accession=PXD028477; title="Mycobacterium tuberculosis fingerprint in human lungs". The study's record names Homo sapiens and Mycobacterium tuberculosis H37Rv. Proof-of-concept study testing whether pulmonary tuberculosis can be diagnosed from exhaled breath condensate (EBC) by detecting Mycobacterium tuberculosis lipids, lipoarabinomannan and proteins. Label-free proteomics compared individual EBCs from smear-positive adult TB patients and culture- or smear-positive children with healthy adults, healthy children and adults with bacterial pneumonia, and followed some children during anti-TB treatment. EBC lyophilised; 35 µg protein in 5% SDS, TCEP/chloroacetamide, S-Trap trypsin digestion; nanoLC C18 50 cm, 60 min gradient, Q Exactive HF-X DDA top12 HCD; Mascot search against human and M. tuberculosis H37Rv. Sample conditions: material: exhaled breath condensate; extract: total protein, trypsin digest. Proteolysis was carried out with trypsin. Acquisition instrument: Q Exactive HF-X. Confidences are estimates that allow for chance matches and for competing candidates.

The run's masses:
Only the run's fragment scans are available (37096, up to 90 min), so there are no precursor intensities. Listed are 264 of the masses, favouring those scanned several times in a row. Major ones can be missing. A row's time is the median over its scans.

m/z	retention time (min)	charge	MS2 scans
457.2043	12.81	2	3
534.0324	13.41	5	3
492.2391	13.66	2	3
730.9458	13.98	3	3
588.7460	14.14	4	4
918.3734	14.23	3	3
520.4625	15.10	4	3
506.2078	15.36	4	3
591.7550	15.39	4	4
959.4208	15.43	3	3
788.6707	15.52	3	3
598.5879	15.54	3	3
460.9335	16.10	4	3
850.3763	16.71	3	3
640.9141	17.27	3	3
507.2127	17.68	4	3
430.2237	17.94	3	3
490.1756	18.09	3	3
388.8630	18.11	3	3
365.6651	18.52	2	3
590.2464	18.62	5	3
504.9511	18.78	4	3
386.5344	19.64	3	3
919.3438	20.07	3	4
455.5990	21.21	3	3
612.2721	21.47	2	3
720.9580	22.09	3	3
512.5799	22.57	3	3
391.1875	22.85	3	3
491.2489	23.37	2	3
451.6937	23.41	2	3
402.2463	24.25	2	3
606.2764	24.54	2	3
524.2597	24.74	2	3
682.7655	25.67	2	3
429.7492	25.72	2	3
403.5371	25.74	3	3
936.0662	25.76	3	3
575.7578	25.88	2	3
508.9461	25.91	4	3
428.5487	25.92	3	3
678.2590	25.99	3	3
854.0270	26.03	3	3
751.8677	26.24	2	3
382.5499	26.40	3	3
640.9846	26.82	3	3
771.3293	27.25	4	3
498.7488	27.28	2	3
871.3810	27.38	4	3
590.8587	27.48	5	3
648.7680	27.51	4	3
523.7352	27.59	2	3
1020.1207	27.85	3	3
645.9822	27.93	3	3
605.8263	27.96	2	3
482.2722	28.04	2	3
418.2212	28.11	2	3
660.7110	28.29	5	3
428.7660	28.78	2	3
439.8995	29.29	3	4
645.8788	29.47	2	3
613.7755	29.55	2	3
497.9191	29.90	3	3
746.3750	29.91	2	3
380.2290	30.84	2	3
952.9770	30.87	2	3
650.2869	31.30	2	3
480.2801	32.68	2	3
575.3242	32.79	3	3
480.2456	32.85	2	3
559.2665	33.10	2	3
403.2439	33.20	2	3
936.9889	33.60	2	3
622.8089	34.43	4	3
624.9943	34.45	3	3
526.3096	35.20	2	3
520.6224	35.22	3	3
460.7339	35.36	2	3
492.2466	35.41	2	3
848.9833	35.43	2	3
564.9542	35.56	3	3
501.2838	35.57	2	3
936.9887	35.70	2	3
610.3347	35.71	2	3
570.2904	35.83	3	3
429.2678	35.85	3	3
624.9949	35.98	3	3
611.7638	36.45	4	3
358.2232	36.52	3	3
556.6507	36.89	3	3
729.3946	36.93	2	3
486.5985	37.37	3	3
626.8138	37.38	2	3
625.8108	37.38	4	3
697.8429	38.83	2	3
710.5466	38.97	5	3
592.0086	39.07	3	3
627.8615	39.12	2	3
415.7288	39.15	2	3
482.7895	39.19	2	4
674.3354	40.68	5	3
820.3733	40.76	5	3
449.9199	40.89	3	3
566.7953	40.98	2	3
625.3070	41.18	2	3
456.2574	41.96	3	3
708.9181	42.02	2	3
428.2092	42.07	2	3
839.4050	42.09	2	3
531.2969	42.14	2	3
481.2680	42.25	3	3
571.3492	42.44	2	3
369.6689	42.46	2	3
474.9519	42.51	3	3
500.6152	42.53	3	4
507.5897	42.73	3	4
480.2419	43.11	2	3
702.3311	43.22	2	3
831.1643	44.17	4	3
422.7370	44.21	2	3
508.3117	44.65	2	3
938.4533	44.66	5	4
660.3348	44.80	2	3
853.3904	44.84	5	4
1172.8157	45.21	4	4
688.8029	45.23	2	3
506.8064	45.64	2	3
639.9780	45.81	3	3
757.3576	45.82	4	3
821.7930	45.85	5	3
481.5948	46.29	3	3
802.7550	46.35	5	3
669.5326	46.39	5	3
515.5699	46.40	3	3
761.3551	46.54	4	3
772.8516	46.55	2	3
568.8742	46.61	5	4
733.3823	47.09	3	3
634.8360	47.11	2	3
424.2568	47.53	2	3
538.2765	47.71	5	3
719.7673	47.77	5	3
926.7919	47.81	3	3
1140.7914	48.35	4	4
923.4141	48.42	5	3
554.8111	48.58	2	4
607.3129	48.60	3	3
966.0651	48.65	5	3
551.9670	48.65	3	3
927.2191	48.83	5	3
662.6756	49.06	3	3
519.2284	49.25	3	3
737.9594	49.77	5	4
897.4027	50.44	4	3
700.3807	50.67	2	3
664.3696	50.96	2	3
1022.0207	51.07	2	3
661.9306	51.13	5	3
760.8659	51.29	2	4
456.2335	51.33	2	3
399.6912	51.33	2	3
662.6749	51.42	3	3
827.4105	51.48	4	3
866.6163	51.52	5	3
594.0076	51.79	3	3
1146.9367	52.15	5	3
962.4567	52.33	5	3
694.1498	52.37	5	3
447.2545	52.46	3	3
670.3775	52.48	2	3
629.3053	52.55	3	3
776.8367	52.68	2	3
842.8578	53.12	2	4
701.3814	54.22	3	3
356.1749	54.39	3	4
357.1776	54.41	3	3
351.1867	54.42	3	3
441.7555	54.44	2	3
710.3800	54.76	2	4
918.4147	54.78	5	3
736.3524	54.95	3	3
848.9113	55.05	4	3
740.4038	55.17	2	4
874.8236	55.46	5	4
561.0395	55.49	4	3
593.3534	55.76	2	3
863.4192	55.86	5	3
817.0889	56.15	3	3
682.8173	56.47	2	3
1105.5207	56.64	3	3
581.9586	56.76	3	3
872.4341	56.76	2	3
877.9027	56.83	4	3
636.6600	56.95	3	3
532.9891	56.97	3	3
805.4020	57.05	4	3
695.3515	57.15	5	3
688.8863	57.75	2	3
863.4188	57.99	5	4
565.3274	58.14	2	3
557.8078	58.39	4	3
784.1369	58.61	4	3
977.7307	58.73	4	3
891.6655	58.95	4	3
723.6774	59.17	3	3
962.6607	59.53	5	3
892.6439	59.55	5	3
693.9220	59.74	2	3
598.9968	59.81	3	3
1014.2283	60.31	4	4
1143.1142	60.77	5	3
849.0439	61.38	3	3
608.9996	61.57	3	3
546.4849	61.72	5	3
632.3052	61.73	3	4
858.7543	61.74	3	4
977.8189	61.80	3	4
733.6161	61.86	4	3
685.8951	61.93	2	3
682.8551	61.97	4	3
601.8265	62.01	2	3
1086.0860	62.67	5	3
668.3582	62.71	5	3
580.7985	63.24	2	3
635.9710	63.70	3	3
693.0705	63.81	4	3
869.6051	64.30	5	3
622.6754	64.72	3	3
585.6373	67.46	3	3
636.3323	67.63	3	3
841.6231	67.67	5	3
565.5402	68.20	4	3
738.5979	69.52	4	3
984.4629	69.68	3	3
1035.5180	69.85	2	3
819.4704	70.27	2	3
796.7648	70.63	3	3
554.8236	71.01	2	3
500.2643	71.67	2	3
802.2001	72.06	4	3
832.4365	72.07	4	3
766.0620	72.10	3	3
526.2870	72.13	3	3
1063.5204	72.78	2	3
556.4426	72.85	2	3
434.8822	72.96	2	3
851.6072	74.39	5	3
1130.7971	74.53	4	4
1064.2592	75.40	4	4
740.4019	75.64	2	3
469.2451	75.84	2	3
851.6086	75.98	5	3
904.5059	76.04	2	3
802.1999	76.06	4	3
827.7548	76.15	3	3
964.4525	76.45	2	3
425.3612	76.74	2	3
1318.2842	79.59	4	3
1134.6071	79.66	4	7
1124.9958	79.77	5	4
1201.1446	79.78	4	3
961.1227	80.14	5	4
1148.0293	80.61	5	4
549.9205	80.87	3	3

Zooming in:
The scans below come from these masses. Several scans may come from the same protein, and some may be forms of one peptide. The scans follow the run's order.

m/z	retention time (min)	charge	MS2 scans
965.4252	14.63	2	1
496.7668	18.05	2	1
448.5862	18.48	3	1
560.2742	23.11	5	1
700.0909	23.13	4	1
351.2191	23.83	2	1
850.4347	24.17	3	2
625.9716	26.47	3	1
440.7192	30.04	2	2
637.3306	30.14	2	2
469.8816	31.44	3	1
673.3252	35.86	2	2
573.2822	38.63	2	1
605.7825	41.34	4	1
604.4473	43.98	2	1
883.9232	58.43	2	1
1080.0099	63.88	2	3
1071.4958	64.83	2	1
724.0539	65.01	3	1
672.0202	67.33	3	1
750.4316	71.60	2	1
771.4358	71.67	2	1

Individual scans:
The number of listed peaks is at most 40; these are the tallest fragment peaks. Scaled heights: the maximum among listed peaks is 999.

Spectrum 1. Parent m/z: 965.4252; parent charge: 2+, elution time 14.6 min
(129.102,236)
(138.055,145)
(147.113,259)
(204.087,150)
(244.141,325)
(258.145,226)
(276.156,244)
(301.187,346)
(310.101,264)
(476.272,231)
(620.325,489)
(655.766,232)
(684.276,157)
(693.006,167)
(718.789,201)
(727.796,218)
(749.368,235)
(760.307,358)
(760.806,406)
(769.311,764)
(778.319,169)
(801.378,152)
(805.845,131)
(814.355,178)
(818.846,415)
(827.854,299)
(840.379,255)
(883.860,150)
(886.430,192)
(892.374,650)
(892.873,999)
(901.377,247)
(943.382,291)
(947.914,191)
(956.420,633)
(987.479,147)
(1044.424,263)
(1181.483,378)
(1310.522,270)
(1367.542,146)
Fragment ions: 147.113: y1; 276.156: y2; 476.272: y4; 620.325: y6; 749.368: y7; 886.430: y8; 244.141: b2; 1044.424: b8; 1181.483: b9; 1310.522: b10; 655.766: b10++; 1367.542: b11; 684.276: b11++; 727.796: b12++; 778.319: b13++; 827.854: b14++; 892.374: b15++; 129.102: y1-H2O; 258.145: y2-H2O; 718.789: b12-H2O++; 769.311: b13-H2O++; 818.846: b14-H2O++; 883.860: b15-NH3++; 956.420: precursor-H2O++; 892.873: b15++ isotope
Shortlist: {"RSYSC[Carbamidomethyl]QVM[Dioxidation]HEGSTVEK": 0.85}
Protein: Immunoglobulin lambda-like polypeptide 1 (IGLL1, P15814)

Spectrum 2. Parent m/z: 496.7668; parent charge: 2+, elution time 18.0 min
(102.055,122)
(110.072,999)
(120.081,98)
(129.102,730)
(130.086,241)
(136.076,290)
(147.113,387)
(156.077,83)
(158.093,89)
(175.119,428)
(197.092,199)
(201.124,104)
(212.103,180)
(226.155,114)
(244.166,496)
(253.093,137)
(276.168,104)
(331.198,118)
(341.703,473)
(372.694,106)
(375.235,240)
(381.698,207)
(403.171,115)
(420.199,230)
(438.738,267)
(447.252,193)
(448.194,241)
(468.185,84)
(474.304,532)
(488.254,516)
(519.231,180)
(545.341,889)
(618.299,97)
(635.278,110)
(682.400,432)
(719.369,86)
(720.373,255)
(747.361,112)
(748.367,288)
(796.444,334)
Fragment ions: 175.119: y1; 276.168: y2; 375.235: y3; 474.304: y4; 545.341: y5; 682.400: y6; 341.703: y6++; 796.444: y7; 447.252: y8++; 197.092: b2; 448.194: b4; 519.231: b5; 618.299: b6; 158.093: y1-NH3; 438.738: y8-NH3++; 420.199: a4; 488.254: precursor-NH3++; 201.124: internal VT; 212.103: internal PN; 110.072: H immonium
Shortlist: {"[Formyl]-APNHAVVTR": 0.90}
Protein: Serotransferrin (TF, P02787)

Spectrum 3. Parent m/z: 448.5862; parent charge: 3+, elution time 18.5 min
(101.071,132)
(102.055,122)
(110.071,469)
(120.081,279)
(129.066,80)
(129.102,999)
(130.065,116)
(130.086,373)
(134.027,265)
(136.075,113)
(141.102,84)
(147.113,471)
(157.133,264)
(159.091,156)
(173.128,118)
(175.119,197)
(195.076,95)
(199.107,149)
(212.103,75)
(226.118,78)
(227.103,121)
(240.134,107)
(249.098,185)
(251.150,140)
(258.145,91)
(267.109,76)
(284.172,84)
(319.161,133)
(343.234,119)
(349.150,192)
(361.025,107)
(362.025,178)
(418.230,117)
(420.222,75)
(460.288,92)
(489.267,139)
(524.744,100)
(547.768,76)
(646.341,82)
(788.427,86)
Fragment ions: 147.113: y1; 319.161: y3; 418.230: y4; 489.267: y5; 788.427: y7; 129.102: y1-H2O; 130.086: y1-NH3; 240.134: b2-NH3; 120.081: b2-H2O++; 101.071: Q immonium; 159.091: W immonium
Shortlist: {"KQWINK[Carbamidomethyl]AVGDK": 0.75}
Protein: Haptoglobin (HP, P00738) (or a close relative), if the peptide is right

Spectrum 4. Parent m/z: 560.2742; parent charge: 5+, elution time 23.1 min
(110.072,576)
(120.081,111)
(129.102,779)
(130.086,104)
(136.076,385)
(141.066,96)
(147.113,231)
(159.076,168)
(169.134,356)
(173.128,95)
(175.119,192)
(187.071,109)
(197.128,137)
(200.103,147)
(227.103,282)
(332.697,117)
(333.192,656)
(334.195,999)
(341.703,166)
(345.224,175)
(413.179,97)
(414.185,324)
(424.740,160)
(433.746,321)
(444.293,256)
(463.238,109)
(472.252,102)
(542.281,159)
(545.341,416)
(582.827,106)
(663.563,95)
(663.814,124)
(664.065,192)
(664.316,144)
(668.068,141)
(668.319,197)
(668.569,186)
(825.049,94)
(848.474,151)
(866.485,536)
Fragment ions: 175.119: y1; 345.224: y3; 444.293: y4; 545.341: y5; 341.703: y6++; 866.485: y8; 433.746: y8++; 582.827: y11++; 825.049: y19+++; 332.697: y6-H2O++; 333.192: y6-NH3++; 848.474: y8-H2O; 424.740: y8-H2O++; 169.134: internal PV-CO; 197.128: internal PV; 200.103: internal AQ; 110.072: H immonium; 136.076: Y immonium
Shortlist: {"KPVDEYKDC[Glutathione]HLAQVPSHTVVAR": 0.35}
Protein: Serotransferrin (TF, P02787), if the peptide is right

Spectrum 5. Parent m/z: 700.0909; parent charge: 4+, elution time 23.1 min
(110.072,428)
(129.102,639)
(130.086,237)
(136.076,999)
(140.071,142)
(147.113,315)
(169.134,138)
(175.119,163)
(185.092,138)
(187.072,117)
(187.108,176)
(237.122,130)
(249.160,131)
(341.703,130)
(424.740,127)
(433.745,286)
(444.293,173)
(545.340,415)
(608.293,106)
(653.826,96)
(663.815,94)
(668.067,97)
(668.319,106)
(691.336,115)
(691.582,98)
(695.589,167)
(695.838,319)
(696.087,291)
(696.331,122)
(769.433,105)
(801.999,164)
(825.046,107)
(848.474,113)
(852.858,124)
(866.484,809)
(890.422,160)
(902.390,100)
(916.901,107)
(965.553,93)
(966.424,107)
Fragment ions: 175.119: y1; 444.293: y4; 545.340: y5; 341.703: y6++; 769.433: y7; 866.484: y8; 433.745: y8++; 965.553: y9; 608.293: y14+++; 825.046: y19+++; 890.422: y21+++; 668.067: y21++++; 916.901: b13++; 848.474: y8-H2O; 424.740: y8-H2O++; 695.589: precursor-H2O++++; 695.838: precursor-NH3++++; 185.092: internal PS; 110.072: H immonium; 136.076: Y immonium; 668.319: y21++++ isotope; 696.087: precursor-NH3++++ isotope
Shortlist: {"KPVDEYKDC[Glutathione]HLAQVPSHTVVAR": 0.75}
Protein: Serotransferrin (TF, P02787), if the peptide is right

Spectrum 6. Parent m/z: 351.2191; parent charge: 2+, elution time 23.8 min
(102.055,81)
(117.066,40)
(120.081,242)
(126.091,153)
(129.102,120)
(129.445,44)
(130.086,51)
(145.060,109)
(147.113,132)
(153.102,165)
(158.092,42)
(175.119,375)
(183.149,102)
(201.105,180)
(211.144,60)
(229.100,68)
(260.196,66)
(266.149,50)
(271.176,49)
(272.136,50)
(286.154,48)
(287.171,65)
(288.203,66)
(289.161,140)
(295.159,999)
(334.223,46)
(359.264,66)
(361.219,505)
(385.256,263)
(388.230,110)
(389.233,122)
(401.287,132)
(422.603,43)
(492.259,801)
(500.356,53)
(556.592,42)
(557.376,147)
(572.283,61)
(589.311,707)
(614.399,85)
Fragment ions: 175.119: y1; 288.203: y2; 401.287: y3; 500.356: y4; 557.376: y5; 614.399: y6; 145.060: b2; 158.092: y1-NH3; 271.176: y2-NH3; 117.066: a2
Shortlist: {"SGGVLLR": 0.99}
Protein: Complement C1q subcomponent subunit C (C1QC, P02747)

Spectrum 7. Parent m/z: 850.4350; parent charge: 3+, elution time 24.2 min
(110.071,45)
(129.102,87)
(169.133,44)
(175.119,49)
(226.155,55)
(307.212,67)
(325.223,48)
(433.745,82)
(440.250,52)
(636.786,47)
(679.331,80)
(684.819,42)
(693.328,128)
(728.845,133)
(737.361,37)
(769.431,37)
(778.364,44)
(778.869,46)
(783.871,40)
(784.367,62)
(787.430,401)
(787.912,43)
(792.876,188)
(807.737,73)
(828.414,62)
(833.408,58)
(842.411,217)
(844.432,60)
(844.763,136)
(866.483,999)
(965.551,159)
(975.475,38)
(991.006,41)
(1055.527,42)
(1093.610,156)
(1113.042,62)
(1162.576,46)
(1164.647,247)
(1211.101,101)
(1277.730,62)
Fragment ions: 175.119: y1; 769.431: y7; 866.483: y8; 433.745: y8++; 965.551: y9; 1093.610: y10; 1164.647: y11; 1277.730: y12; 787.912: y14++; 991.006: y17++; 1055.527: y18++; 1113.042: y19++; 1162.576: y20++; 1211.101: y21++; 807.737: y21+++; 226.155: b2; 325.223: b3; 440.250: b4; 975.475: b8; 636.786: b10++; 693.328: b11++; 728.845: b12++; 792.876: b13++; 842.411: b14++; 307.212: b3-H2O; 684.819: b11-NH3++; 783.871: b13-H2O++; 784.367: b13-NH3++; 833.408: b14-H2O++; 844.432: precursor-H2O+++; 844.763: precursor-NH3+++; 110.071: H immonium
Shortlist: {"KPVDEYKDC[Carbamidomethyl]HLAQVPSHTVVAR": 0.99}
Protein: Serotransferrin (TF, P02787)

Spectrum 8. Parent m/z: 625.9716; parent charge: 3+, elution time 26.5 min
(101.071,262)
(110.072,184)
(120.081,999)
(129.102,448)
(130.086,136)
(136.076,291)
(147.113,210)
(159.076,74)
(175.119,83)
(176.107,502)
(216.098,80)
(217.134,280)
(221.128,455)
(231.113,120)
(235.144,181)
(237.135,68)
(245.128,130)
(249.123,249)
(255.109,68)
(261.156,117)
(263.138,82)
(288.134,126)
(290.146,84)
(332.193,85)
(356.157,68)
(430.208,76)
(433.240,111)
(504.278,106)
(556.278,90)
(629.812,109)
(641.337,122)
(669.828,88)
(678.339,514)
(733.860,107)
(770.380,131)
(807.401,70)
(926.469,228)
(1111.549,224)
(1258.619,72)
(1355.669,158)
Fragment ions: 147.113: y1; 261.156: y2; 332.193: y3; 433.240: y4; 504.278: y5; 641.337: y6; 770.380: y7; 926.469: y9; 1111.549: y11; 556.278: y11++; 1258.619: y12; 629.812: y12++; 1355.669: y13; 678.339: y13++; 249.123: b2; 129.102: y1-H2O; 130.086: y1-NH3; 669.828: y13-NH3++; 733.860: y14-NH3++; 231.113: b2-H2O; 288.134: b3-H2O; 221.128: a2; 159.076: internal TG; 216.098: internal SQ; 217.134: internal PF-CO; 245.128: internal PF; 430.208: internal QPFG; 101.071: Q immonium; 110.072: H immonium; 120.081: F immonium
Shortlist: {"FTGSQPFGQGVEHATANK": 0.99}
Protein: Thrombospondin-1 (THBS1, P07996)

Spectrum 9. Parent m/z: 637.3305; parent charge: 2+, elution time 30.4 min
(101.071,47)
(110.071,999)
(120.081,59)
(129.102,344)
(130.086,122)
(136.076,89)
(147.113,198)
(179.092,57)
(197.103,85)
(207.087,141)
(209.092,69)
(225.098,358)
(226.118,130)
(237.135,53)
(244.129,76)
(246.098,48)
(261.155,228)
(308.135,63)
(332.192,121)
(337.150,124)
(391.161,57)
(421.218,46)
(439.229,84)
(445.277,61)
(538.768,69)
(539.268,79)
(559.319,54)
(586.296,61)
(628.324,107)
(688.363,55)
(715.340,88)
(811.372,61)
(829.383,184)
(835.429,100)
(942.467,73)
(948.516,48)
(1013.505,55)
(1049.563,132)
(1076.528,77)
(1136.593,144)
Fragment ions: 147.113: y1; 261.155: y2; 332.192: y3; 445.277: y4; 559.319: y5; 688.363: y6; 835.429: y7; 948.516: y8; 1049.563: y9; 1136.593: y10; 225.098: b2; 439.229: b4; 586.296: b5; 715.340: b6; 829.383: b7; 942.467: b8; 1013.505: b9; 129.102: y1-H2O; 130.086: y1-NH3; 244.129: y2-NH3; 207.087: b2-H2O; 308.135: b3-H2O; 421.218: b4-H2O; 811.372: b7-H2O; 197.103: a2; 628.324: precursor-H2O++; 391.161: internal FEN; 110.071: H immonium; 120.081: F immonium
Shortlist: {"HSTIFENLANK": 0.99}
Protein: Serotransferrin (TF, P02787)

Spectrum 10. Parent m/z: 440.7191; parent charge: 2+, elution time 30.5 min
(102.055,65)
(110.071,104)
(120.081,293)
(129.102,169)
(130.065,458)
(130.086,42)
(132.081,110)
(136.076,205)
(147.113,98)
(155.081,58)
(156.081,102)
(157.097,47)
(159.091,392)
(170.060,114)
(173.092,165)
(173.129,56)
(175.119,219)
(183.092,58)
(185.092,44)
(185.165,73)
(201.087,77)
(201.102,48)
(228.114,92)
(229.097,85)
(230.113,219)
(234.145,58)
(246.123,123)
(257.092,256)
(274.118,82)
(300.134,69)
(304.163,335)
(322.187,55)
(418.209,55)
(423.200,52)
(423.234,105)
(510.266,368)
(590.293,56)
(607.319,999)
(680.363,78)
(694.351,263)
Fragment ions: 175.119: y1; 322.187: y2; 423.234: y3; 510.266: y4; 607.319: y5; 304.163: y5++; 694.351: y6; 274.118: b2; 590.293: y5-NH3; 246.123: a2; 157.097: internal SP-CO; 185.092: internal SP; 120.081: F immonium; 159.091: W immonium
Shortlist: {"WSPSTFR": 0.99}
Protein: Apolipoprotein C-IV (APOC4, P55056)

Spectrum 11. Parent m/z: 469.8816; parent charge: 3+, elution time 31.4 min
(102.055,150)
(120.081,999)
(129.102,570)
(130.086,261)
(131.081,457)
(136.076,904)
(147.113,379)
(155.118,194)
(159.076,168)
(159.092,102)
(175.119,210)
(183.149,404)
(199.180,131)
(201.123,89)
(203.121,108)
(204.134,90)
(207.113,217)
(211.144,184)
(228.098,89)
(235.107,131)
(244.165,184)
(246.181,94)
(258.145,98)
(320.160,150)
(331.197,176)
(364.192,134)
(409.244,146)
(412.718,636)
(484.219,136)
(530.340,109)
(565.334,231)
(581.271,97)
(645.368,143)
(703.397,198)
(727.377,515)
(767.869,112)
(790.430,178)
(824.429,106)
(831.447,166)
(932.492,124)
Fragment ions: 147.113: y1; 246.181: y2; 409.244: y3; 565.334: y5; 129.102: y1-H2O; 130.086: y1-NH3; 320.160: internal YGV; 102.055: E immonium; 136.076: Y immonium
Shortlist: {"SC[Cysteinyl]AVAEYGVYVK": 0.35}
Protein: Haptoglobin (HP, P00738) (or a close relative), if the peptide is right

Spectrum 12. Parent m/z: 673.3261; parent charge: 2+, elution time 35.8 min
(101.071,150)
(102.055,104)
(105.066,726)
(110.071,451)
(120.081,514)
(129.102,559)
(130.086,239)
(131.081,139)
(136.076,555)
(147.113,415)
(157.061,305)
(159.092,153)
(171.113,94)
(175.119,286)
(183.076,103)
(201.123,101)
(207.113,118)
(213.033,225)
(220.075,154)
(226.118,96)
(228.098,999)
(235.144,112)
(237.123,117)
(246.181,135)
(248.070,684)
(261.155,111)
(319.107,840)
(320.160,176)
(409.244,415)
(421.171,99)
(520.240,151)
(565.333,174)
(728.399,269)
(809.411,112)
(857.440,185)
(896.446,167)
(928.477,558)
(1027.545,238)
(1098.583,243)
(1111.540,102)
Fragment ions: 147.113: y1; 246.181: y2; 409.244: y3; 565.333: y5; 728.399: y6; 857.440: y7; 928.477: y8; 1027.545: y9; 1098.583: y10; 248.070: b2; 319.107: b3; 129.102: y1-H2O; 130.086: y1-NH3; 220.075: a2; 171.113: internal AV; 320.160: internal YGV; 421.171: internal AEYG; 102.055: E immonium; 136.076: Y immonium
Shortlist: {"SC[Carbamidomethyl]AVAEYGVYVK": 0.99}
Protein: Haptoglobin (HP, P00738) (or a close relative)

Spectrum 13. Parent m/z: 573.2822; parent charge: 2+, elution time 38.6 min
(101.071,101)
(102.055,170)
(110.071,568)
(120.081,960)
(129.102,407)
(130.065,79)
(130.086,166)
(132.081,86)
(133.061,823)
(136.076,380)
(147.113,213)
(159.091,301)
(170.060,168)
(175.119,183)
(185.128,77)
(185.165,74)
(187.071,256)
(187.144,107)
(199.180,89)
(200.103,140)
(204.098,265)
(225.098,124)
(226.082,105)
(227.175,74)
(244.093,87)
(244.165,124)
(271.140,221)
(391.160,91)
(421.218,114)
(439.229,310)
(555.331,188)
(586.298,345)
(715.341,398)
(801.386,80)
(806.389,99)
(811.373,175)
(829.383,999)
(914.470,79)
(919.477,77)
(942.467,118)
Compared with scan 9, the neutral mass is about 128.10 Da lighter. Recurring here: scan 9's b2, b4, b5, b6, b7 and b8. Shifted by that mass: scan 9's y2 to 133.061 (y1 here), y3 to 204.098 (y2 here).
Fragment ions: 133.061: y1; 204.098: y2; 225.098: b2; 439.229: b4; 586.298: b5; 715.341: b6; 829.383: b7; 942.467: b8; 187.071: y2-NH3; 421.218: b4-H2O; 811.373: b7-H2O; 801.386: a7; 914.470: a8; 185.128: internal LA; 226.082: internal EN-H2O; 244.093: internal EN; 391.160: internal FEN; 102.055: E immonium; 110.071: H immonium; 120.081: F immonium
Shortlist: {"HSTIFENLAN": 0.99}
Protein: Serotransferrin (TF, P02787)

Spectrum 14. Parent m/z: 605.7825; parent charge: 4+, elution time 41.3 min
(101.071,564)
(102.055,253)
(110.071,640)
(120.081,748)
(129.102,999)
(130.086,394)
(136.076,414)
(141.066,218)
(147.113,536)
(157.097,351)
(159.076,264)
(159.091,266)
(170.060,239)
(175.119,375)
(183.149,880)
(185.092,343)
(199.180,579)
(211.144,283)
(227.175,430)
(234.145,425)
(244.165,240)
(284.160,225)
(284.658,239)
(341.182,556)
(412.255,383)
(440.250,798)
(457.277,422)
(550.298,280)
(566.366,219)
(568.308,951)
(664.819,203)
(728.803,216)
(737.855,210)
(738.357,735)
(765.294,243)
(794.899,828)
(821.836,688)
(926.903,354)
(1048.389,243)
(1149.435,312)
Fragment ions: 147.113: y1; 234.145: y2; 1048.389: y7; 1149.435: y8; 765.294: y11++; 821.836: y12++; 926.903: y14++; 185.092: b2; 284.160: b3; 341.182: b4; 440.250: b5; 568.308: b6; 129.102: y1-H2O; 130.086: y1-NH3; 550.298: b6-H2O; 157.097: a2; 412.255: a5; 183.149: internal PI-CO; 199.180: internal IL-CO; 211.144: internal PI; 227.175: internal IL; 101.071: Q immonium; 102.055: E immonium; 110.071: H immonium; 120.081: F immonium
Shortlist: {"SPVGVQPILNEHTFC[Glutathione]AGMSK": 0.85}
Protein: Haptoglobin (HP, P00738)

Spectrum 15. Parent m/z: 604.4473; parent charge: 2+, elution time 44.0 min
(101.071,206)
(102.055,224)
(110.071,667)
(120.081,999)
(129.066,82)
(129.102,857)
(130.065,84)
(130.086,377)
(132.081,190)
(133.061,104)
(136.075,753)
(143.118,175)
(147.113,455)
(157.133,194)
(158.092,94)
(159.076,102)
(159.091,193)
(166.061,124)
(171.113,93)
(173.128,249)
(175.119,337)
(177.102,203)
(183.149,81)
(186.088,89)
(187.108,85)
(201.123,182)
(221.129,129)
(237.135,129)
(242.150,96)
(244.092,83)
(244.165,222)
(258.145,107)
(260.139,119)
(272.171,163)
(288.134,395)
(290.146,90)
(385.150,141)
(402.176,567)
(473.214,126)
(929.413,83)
Fragment ions: none made
Shortlist: unknown

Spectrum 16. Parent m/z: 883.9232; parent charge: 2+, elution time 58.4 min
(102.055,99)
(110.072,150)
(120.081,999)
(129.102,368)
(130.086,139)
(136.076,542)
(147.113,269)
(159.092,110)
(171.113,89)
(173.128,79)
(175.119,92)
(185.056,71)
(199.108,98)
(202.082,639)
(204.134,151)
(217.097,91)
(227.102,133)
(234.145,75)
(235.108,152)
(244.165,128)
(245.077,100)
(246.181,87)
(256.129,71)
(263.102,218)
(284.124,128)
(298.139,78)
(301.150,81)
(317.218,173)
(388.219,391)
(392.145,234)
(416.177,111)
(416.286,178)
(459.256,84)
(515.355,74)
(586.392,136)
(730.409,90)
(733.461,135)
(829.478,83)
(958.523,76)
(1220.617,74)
Fragment ions: 147.113: y1; 204.134: y2; 317.218: y3; 416.286: y4; 730.409: y7; 829.478: y8; 958.523: y9; 1220.617: y11; 202.082: b2; 301.150: b3; 416.177: b4; 129.102: y1-H2O; 130.086: y1-NH3; 185.056: b2-NH3; 284.124: b3-NH3; 171.113: internal AV; 235.108: internal DF-CO; 263.102: internal DF; 392.145: internal DFE; 102.055: E immonium; 120.081: F immonium
Shortlist: {"SNVDMDFEVENAVLGK": 0.90}
Protein: Coagulation factor XIII A chain (F13A1, P00488)

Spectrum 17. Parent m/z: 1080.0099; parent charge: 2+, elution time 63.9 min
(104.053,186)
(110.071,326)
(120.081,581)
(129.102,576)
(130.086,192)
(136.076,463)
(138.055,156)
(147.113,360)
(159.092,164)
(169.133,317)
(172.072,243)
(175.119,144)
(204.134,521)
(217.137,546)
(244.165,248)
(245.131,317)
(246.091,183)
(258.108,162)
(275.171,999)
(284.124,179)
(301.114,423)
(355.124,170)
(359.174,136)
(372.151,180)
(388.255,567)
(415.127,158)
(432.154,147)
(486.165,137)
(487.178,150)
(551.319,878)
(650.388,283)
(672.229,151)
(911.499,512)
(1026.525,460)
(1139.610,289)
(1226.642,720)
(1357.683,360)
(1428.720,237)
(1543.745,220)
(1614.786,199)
Fragment ions: 147.113: y1; 204.134: y2; 275.171: y3; 388.255: y4; 551.319: y5; 650.388: y6; 911.499: y9; 1026.525: y10; 1139.610: y11; 1226.642: y12; 1357.683: y13; 1428.720: y14; 1543.745: y15; 1614.786: y16; 245.131: b2; 359.174: b3; 129.102: y1-H2O; 130.086: y1-NH3; 217.137: a2; 172.072: internal NG; 246.091: internal MN; 258.108: internal GEA; 301.114: internal NGE; 372.151: internal NGEA; 432.154: internal MNGE; 104.053: M immonium; 120.081: F immonium; 136.076: Y immonium
Shortlist: {"IMNGEADAMSLDGGFVYIAGK": 0.99}
Protein: Serotransferrin (TF, P02787)

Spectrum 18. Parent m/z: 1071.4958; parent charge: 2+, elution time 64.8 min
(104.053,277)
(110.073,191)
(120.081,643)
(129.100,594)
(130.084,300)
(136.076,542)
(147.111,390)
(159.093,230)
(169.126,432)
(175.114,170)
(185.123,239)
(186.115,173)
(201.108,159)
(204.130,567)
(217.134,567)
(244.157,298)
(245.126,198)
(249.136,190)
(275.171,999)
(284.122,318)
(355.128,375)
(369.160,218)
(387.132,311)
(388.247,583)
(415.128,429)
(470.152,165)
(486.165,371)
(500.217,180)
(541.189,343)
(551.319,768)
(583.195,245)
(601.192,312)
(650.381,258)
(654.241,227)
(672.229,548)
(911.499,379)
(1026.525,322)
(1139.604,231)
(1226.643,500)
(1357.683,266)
Fragment ions: 147.111: y1; 275.171: y3; 551.319: y5; 650.381: y6; 911.499: y9; 1026.525: y10; 1139.604: y11; 1226.643: y12; 1357.683: y13; 130.084: y1-NH3; 217.134: a2; 415.128: internal MN[Ammonia-loss]GE; 104.053: M immonium; 120.081: F immonium; 136.076: Y immonium
Shortlist: {"IMN[Ammonia-loss]GEADAMSLDGGFVYIAGK": 0.35}
Protein: Serotransferrin (TF, P02787), if the peptide is right

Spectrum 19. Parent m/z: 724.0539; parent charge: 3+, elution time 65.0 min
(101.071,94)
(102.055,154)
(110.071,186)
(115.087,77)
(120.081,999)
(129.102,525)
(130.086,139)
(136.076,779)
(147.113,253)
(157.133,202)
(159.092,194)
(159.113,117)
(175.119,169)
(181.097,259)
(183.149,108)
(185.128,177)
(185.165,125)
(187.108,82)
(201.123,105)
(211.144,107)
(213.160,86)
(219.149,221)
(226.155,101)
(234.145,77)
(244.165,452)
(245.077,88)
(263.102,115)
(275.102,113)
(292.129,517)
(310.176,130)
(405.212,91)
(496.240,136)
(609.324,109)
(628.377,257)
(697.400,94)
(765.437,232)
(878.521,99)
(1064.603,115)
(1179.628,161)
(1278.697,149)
Fragment ions: 175.119: y1; 628.377: y5; 765.437: y6; 878.521: y7; 1064.603: y8; 1179.628: y9; 1278.697: y10; 292.129: b2; 405.212: b3; 275.102: b2-NH3; 101.071: Q immonium; 110.071: H immonium; 136.076: Y immonium; 159.092: W immonium
Shortlist: {"YQIWTTVVDWIHPDLKR": 0.99}
Protein: Complement factor I (CFI, P05156)

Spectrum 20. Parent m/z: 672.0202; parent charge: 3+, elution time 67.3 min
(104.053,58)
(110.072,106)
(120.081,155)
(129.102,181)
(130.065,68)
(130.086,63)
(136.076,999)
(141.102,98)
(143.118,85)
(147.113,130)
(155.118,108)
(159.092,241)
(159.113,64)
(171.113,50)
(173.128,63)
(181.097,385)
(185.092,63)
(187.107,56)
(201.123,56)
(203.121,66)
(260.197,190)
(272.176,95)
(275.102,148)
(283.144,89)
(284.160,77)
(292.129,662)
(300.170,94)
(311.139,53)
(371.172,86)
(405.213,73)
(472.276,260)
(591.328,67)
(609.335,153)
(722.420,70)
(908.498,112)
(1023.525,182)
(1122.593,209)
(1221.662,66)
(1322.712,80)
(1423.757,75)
Against scan 19, this peptide measures about 156.10 Da lighter. The peaks in common include scan 19's b2 and b3. Shifted by that mass: that scan's y5 to 472.276 (y4 here), y6 to 609.335 (y5 here), y7 to 722.420 (y6 here), y8 to 908.498 (y7 here), y9 to 1023.525 (y8 here).
Fragment ions: 147.113: y1; 260.197: y2; 472.276: y4; 609.335: y5; 722.420: y6; 908.498: y7; 1023.525: y8; 1122.593: y9; 1221.662: y10; 1322.712: y11; 1423.757: y12; 292.129: b2; 405.213: b3; 129.102: y1-H2O; 130.086: y1-NH3; 591.328: y5-H2O; 275.102: b2-NH3; 173.128: internal TV-CO; 201.123: internal TV; 272.176: internal IW-CO; 300.170: internal IW; 110.072: H immonium; 136.076: Y immonium; 159.092: W immonium
Shortlist: {"YQIWTTVVDWIHPDLK": 0.99}
Protein: Complement factor I (CFI, P05156)

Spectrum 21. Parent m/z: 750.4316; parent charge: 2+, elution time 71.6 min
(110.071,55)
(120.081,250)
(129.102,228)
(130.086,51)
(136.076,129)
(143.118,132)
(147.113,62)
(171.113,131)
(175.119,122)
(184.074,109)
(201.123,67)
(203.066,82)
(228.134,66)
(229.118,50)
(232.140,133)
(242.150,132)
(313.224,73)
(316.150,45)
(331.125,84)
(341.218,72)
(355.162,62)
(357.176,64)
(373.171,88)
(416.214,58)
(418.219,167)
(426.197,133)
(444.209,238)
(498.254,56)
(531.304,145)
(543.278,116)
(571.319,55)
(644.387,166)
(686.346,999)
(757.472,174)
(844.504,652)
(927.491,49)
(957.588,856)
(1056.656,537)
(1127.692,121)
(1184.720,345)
Fragment ions: 175.119: y1; 232.140: y2; 418.219: y3; 531.304: y4; 644.387: y5; 757.472: y6; 844.504: y7; 957.588: y8; 1056.656: y9; 1127.692: y10; 1184.720: y11; 203.066: b2; 316.150: b3; 373.171: b4; 444.209: b5; 543.278: b6; 355.162: b4-H2O; 426.197: b5-H2O; 416.214: a5; 143.118: internal LG-CO; 171.113: internal LG; 201.123: internal IS; 228.134: internal GAV; 229.118: internal DL; 242.150: internal LGA; 341.218: internal LGAV; 357.176: internal DLGA
Shortlist: {"SDLGAVISLLLWGR": 0.99}
Protein: Haptoglobin-related protein (HPR, P00739)

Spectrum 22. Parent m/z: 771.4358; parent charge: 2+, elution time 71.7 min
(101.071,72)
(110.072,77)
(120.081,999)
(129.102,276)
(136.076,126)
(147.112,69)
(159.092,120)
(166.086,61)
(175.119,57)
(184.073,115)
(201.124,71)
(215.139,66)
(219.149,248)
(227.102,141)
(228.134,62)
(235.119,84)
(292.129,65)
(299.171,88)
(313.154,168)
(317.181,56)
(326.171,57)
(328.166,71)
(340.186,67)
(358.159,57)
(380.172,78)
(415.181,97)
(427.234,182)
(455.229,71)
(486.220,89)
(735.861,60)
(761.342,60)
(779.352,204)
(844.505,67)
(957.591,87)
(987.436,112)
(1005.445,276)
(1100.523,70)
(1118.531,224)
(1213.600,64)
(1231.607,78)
Relative to scan 21, this peptide measures about 42.01 Da heavier. Recurring here: that scan's y1, y7 and y8. Shifted by that mass: scan 21's b3 to 358.159, b4 to 415.181, b5 to 486.220.
Fragment ions: 175.119: y1; 844.505: y7; 957.591: y8; 358.159: b3; 415.181: b4; 486.220: b5; 159.092: W immonium
Shortlist: {"[Acetyl]-SDLGAVISLLLWGR": 0.90}
Protein: Haptoglobin-related protein (HPR, P00739)

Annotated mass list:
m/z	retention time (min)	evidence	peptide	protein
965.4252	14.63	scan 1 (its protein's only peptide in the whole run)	RSYSC[Carbamidomethyl]QVM[Dioxidation]HEGSTVEK	IGLL1 (rests on one peptide)
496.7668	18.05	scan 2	[Formyl]-APNHAVVTR	TF
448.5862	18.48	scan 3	KQWINK[Carbamidomethyl]AVGDK (uncertain)	HP (or a close relative), if the peptide is right
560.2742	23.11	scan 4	KPVDEYKDC[Glutathione]HLAQVPSHTVVAR (only a guess)	TF, if the peptide is right
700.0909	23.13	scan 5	KPVDEYKDC[Glutathione]HLAQVPSHTVVAR (uncertain)	TF, if the peptide is right
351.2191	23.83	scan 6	SGGVLLR	C1QC
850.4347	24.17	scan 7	KPVDEYKDC[Carbamidomethyl]HLAQVPSHTVVAR	TF
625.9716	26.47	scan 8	FTGSQPFGQGVEHATANK	THBS1
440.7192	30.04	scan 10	WSPSTFR	APOC4
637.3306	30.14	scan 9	HSTIFENLANK	TF
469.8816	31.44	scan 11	SC[Cysteinyl]AVAEYGVYVK (only a guess)	HP (or a close relative), if the peptide is right
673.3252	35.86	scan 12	SC[Carbamidomethyl]AVAEYGVYVK	HP (or a close relative)
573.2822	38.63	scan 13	HSTIFENLAN	TF
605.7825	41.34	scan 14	SPVGVQPILNEHTFC[Glutathione]AGMSK	HP
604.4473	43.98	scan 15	unknown	-
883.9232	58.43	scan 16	SNVDMDFEVENAVLGK	F13A1
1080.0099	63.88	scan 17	IMNGEADAMSLDGGFVYIAGK	TF
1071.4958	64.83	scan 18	IMN[Ammonia-loss]GEADAMSLDGGFVYIAGK (only a guess)	TF, if the peptide is right
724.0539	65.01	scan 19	YQIWTTVVDWIHPDLKR	CFI
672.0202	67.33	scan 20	YQIWTTVVDWIHPDLK	CFI
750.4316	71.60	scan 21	SDLGAVISLLLWGR	HPR
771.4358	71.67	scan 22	[Acetyl]-SDLGAVISLLLWGR	HPR

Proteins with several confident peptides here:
- Scans 2, 7, 9, 13 and 17: 5 peptides of Serotransferrin (TF, P02787). These scans cover residues 226-236, 252-273, 400-420 and 601-609 of its 698 residues. Scans 4, 5 and 18 may belong here too.
- Scans 12 and 14: 2 peptides of Haptoglobin (HP, P00738). These scans cover residues 326-345 and 380-391 of its 406 residues. 1 of the peptides could also come from a close relative. Scans 3 and 11 may belong here too.
- Scans 19 and 20: 2 peptides of Complement factor I (CFI, P05156). These scans cover residues 390-406 of its 583 residues.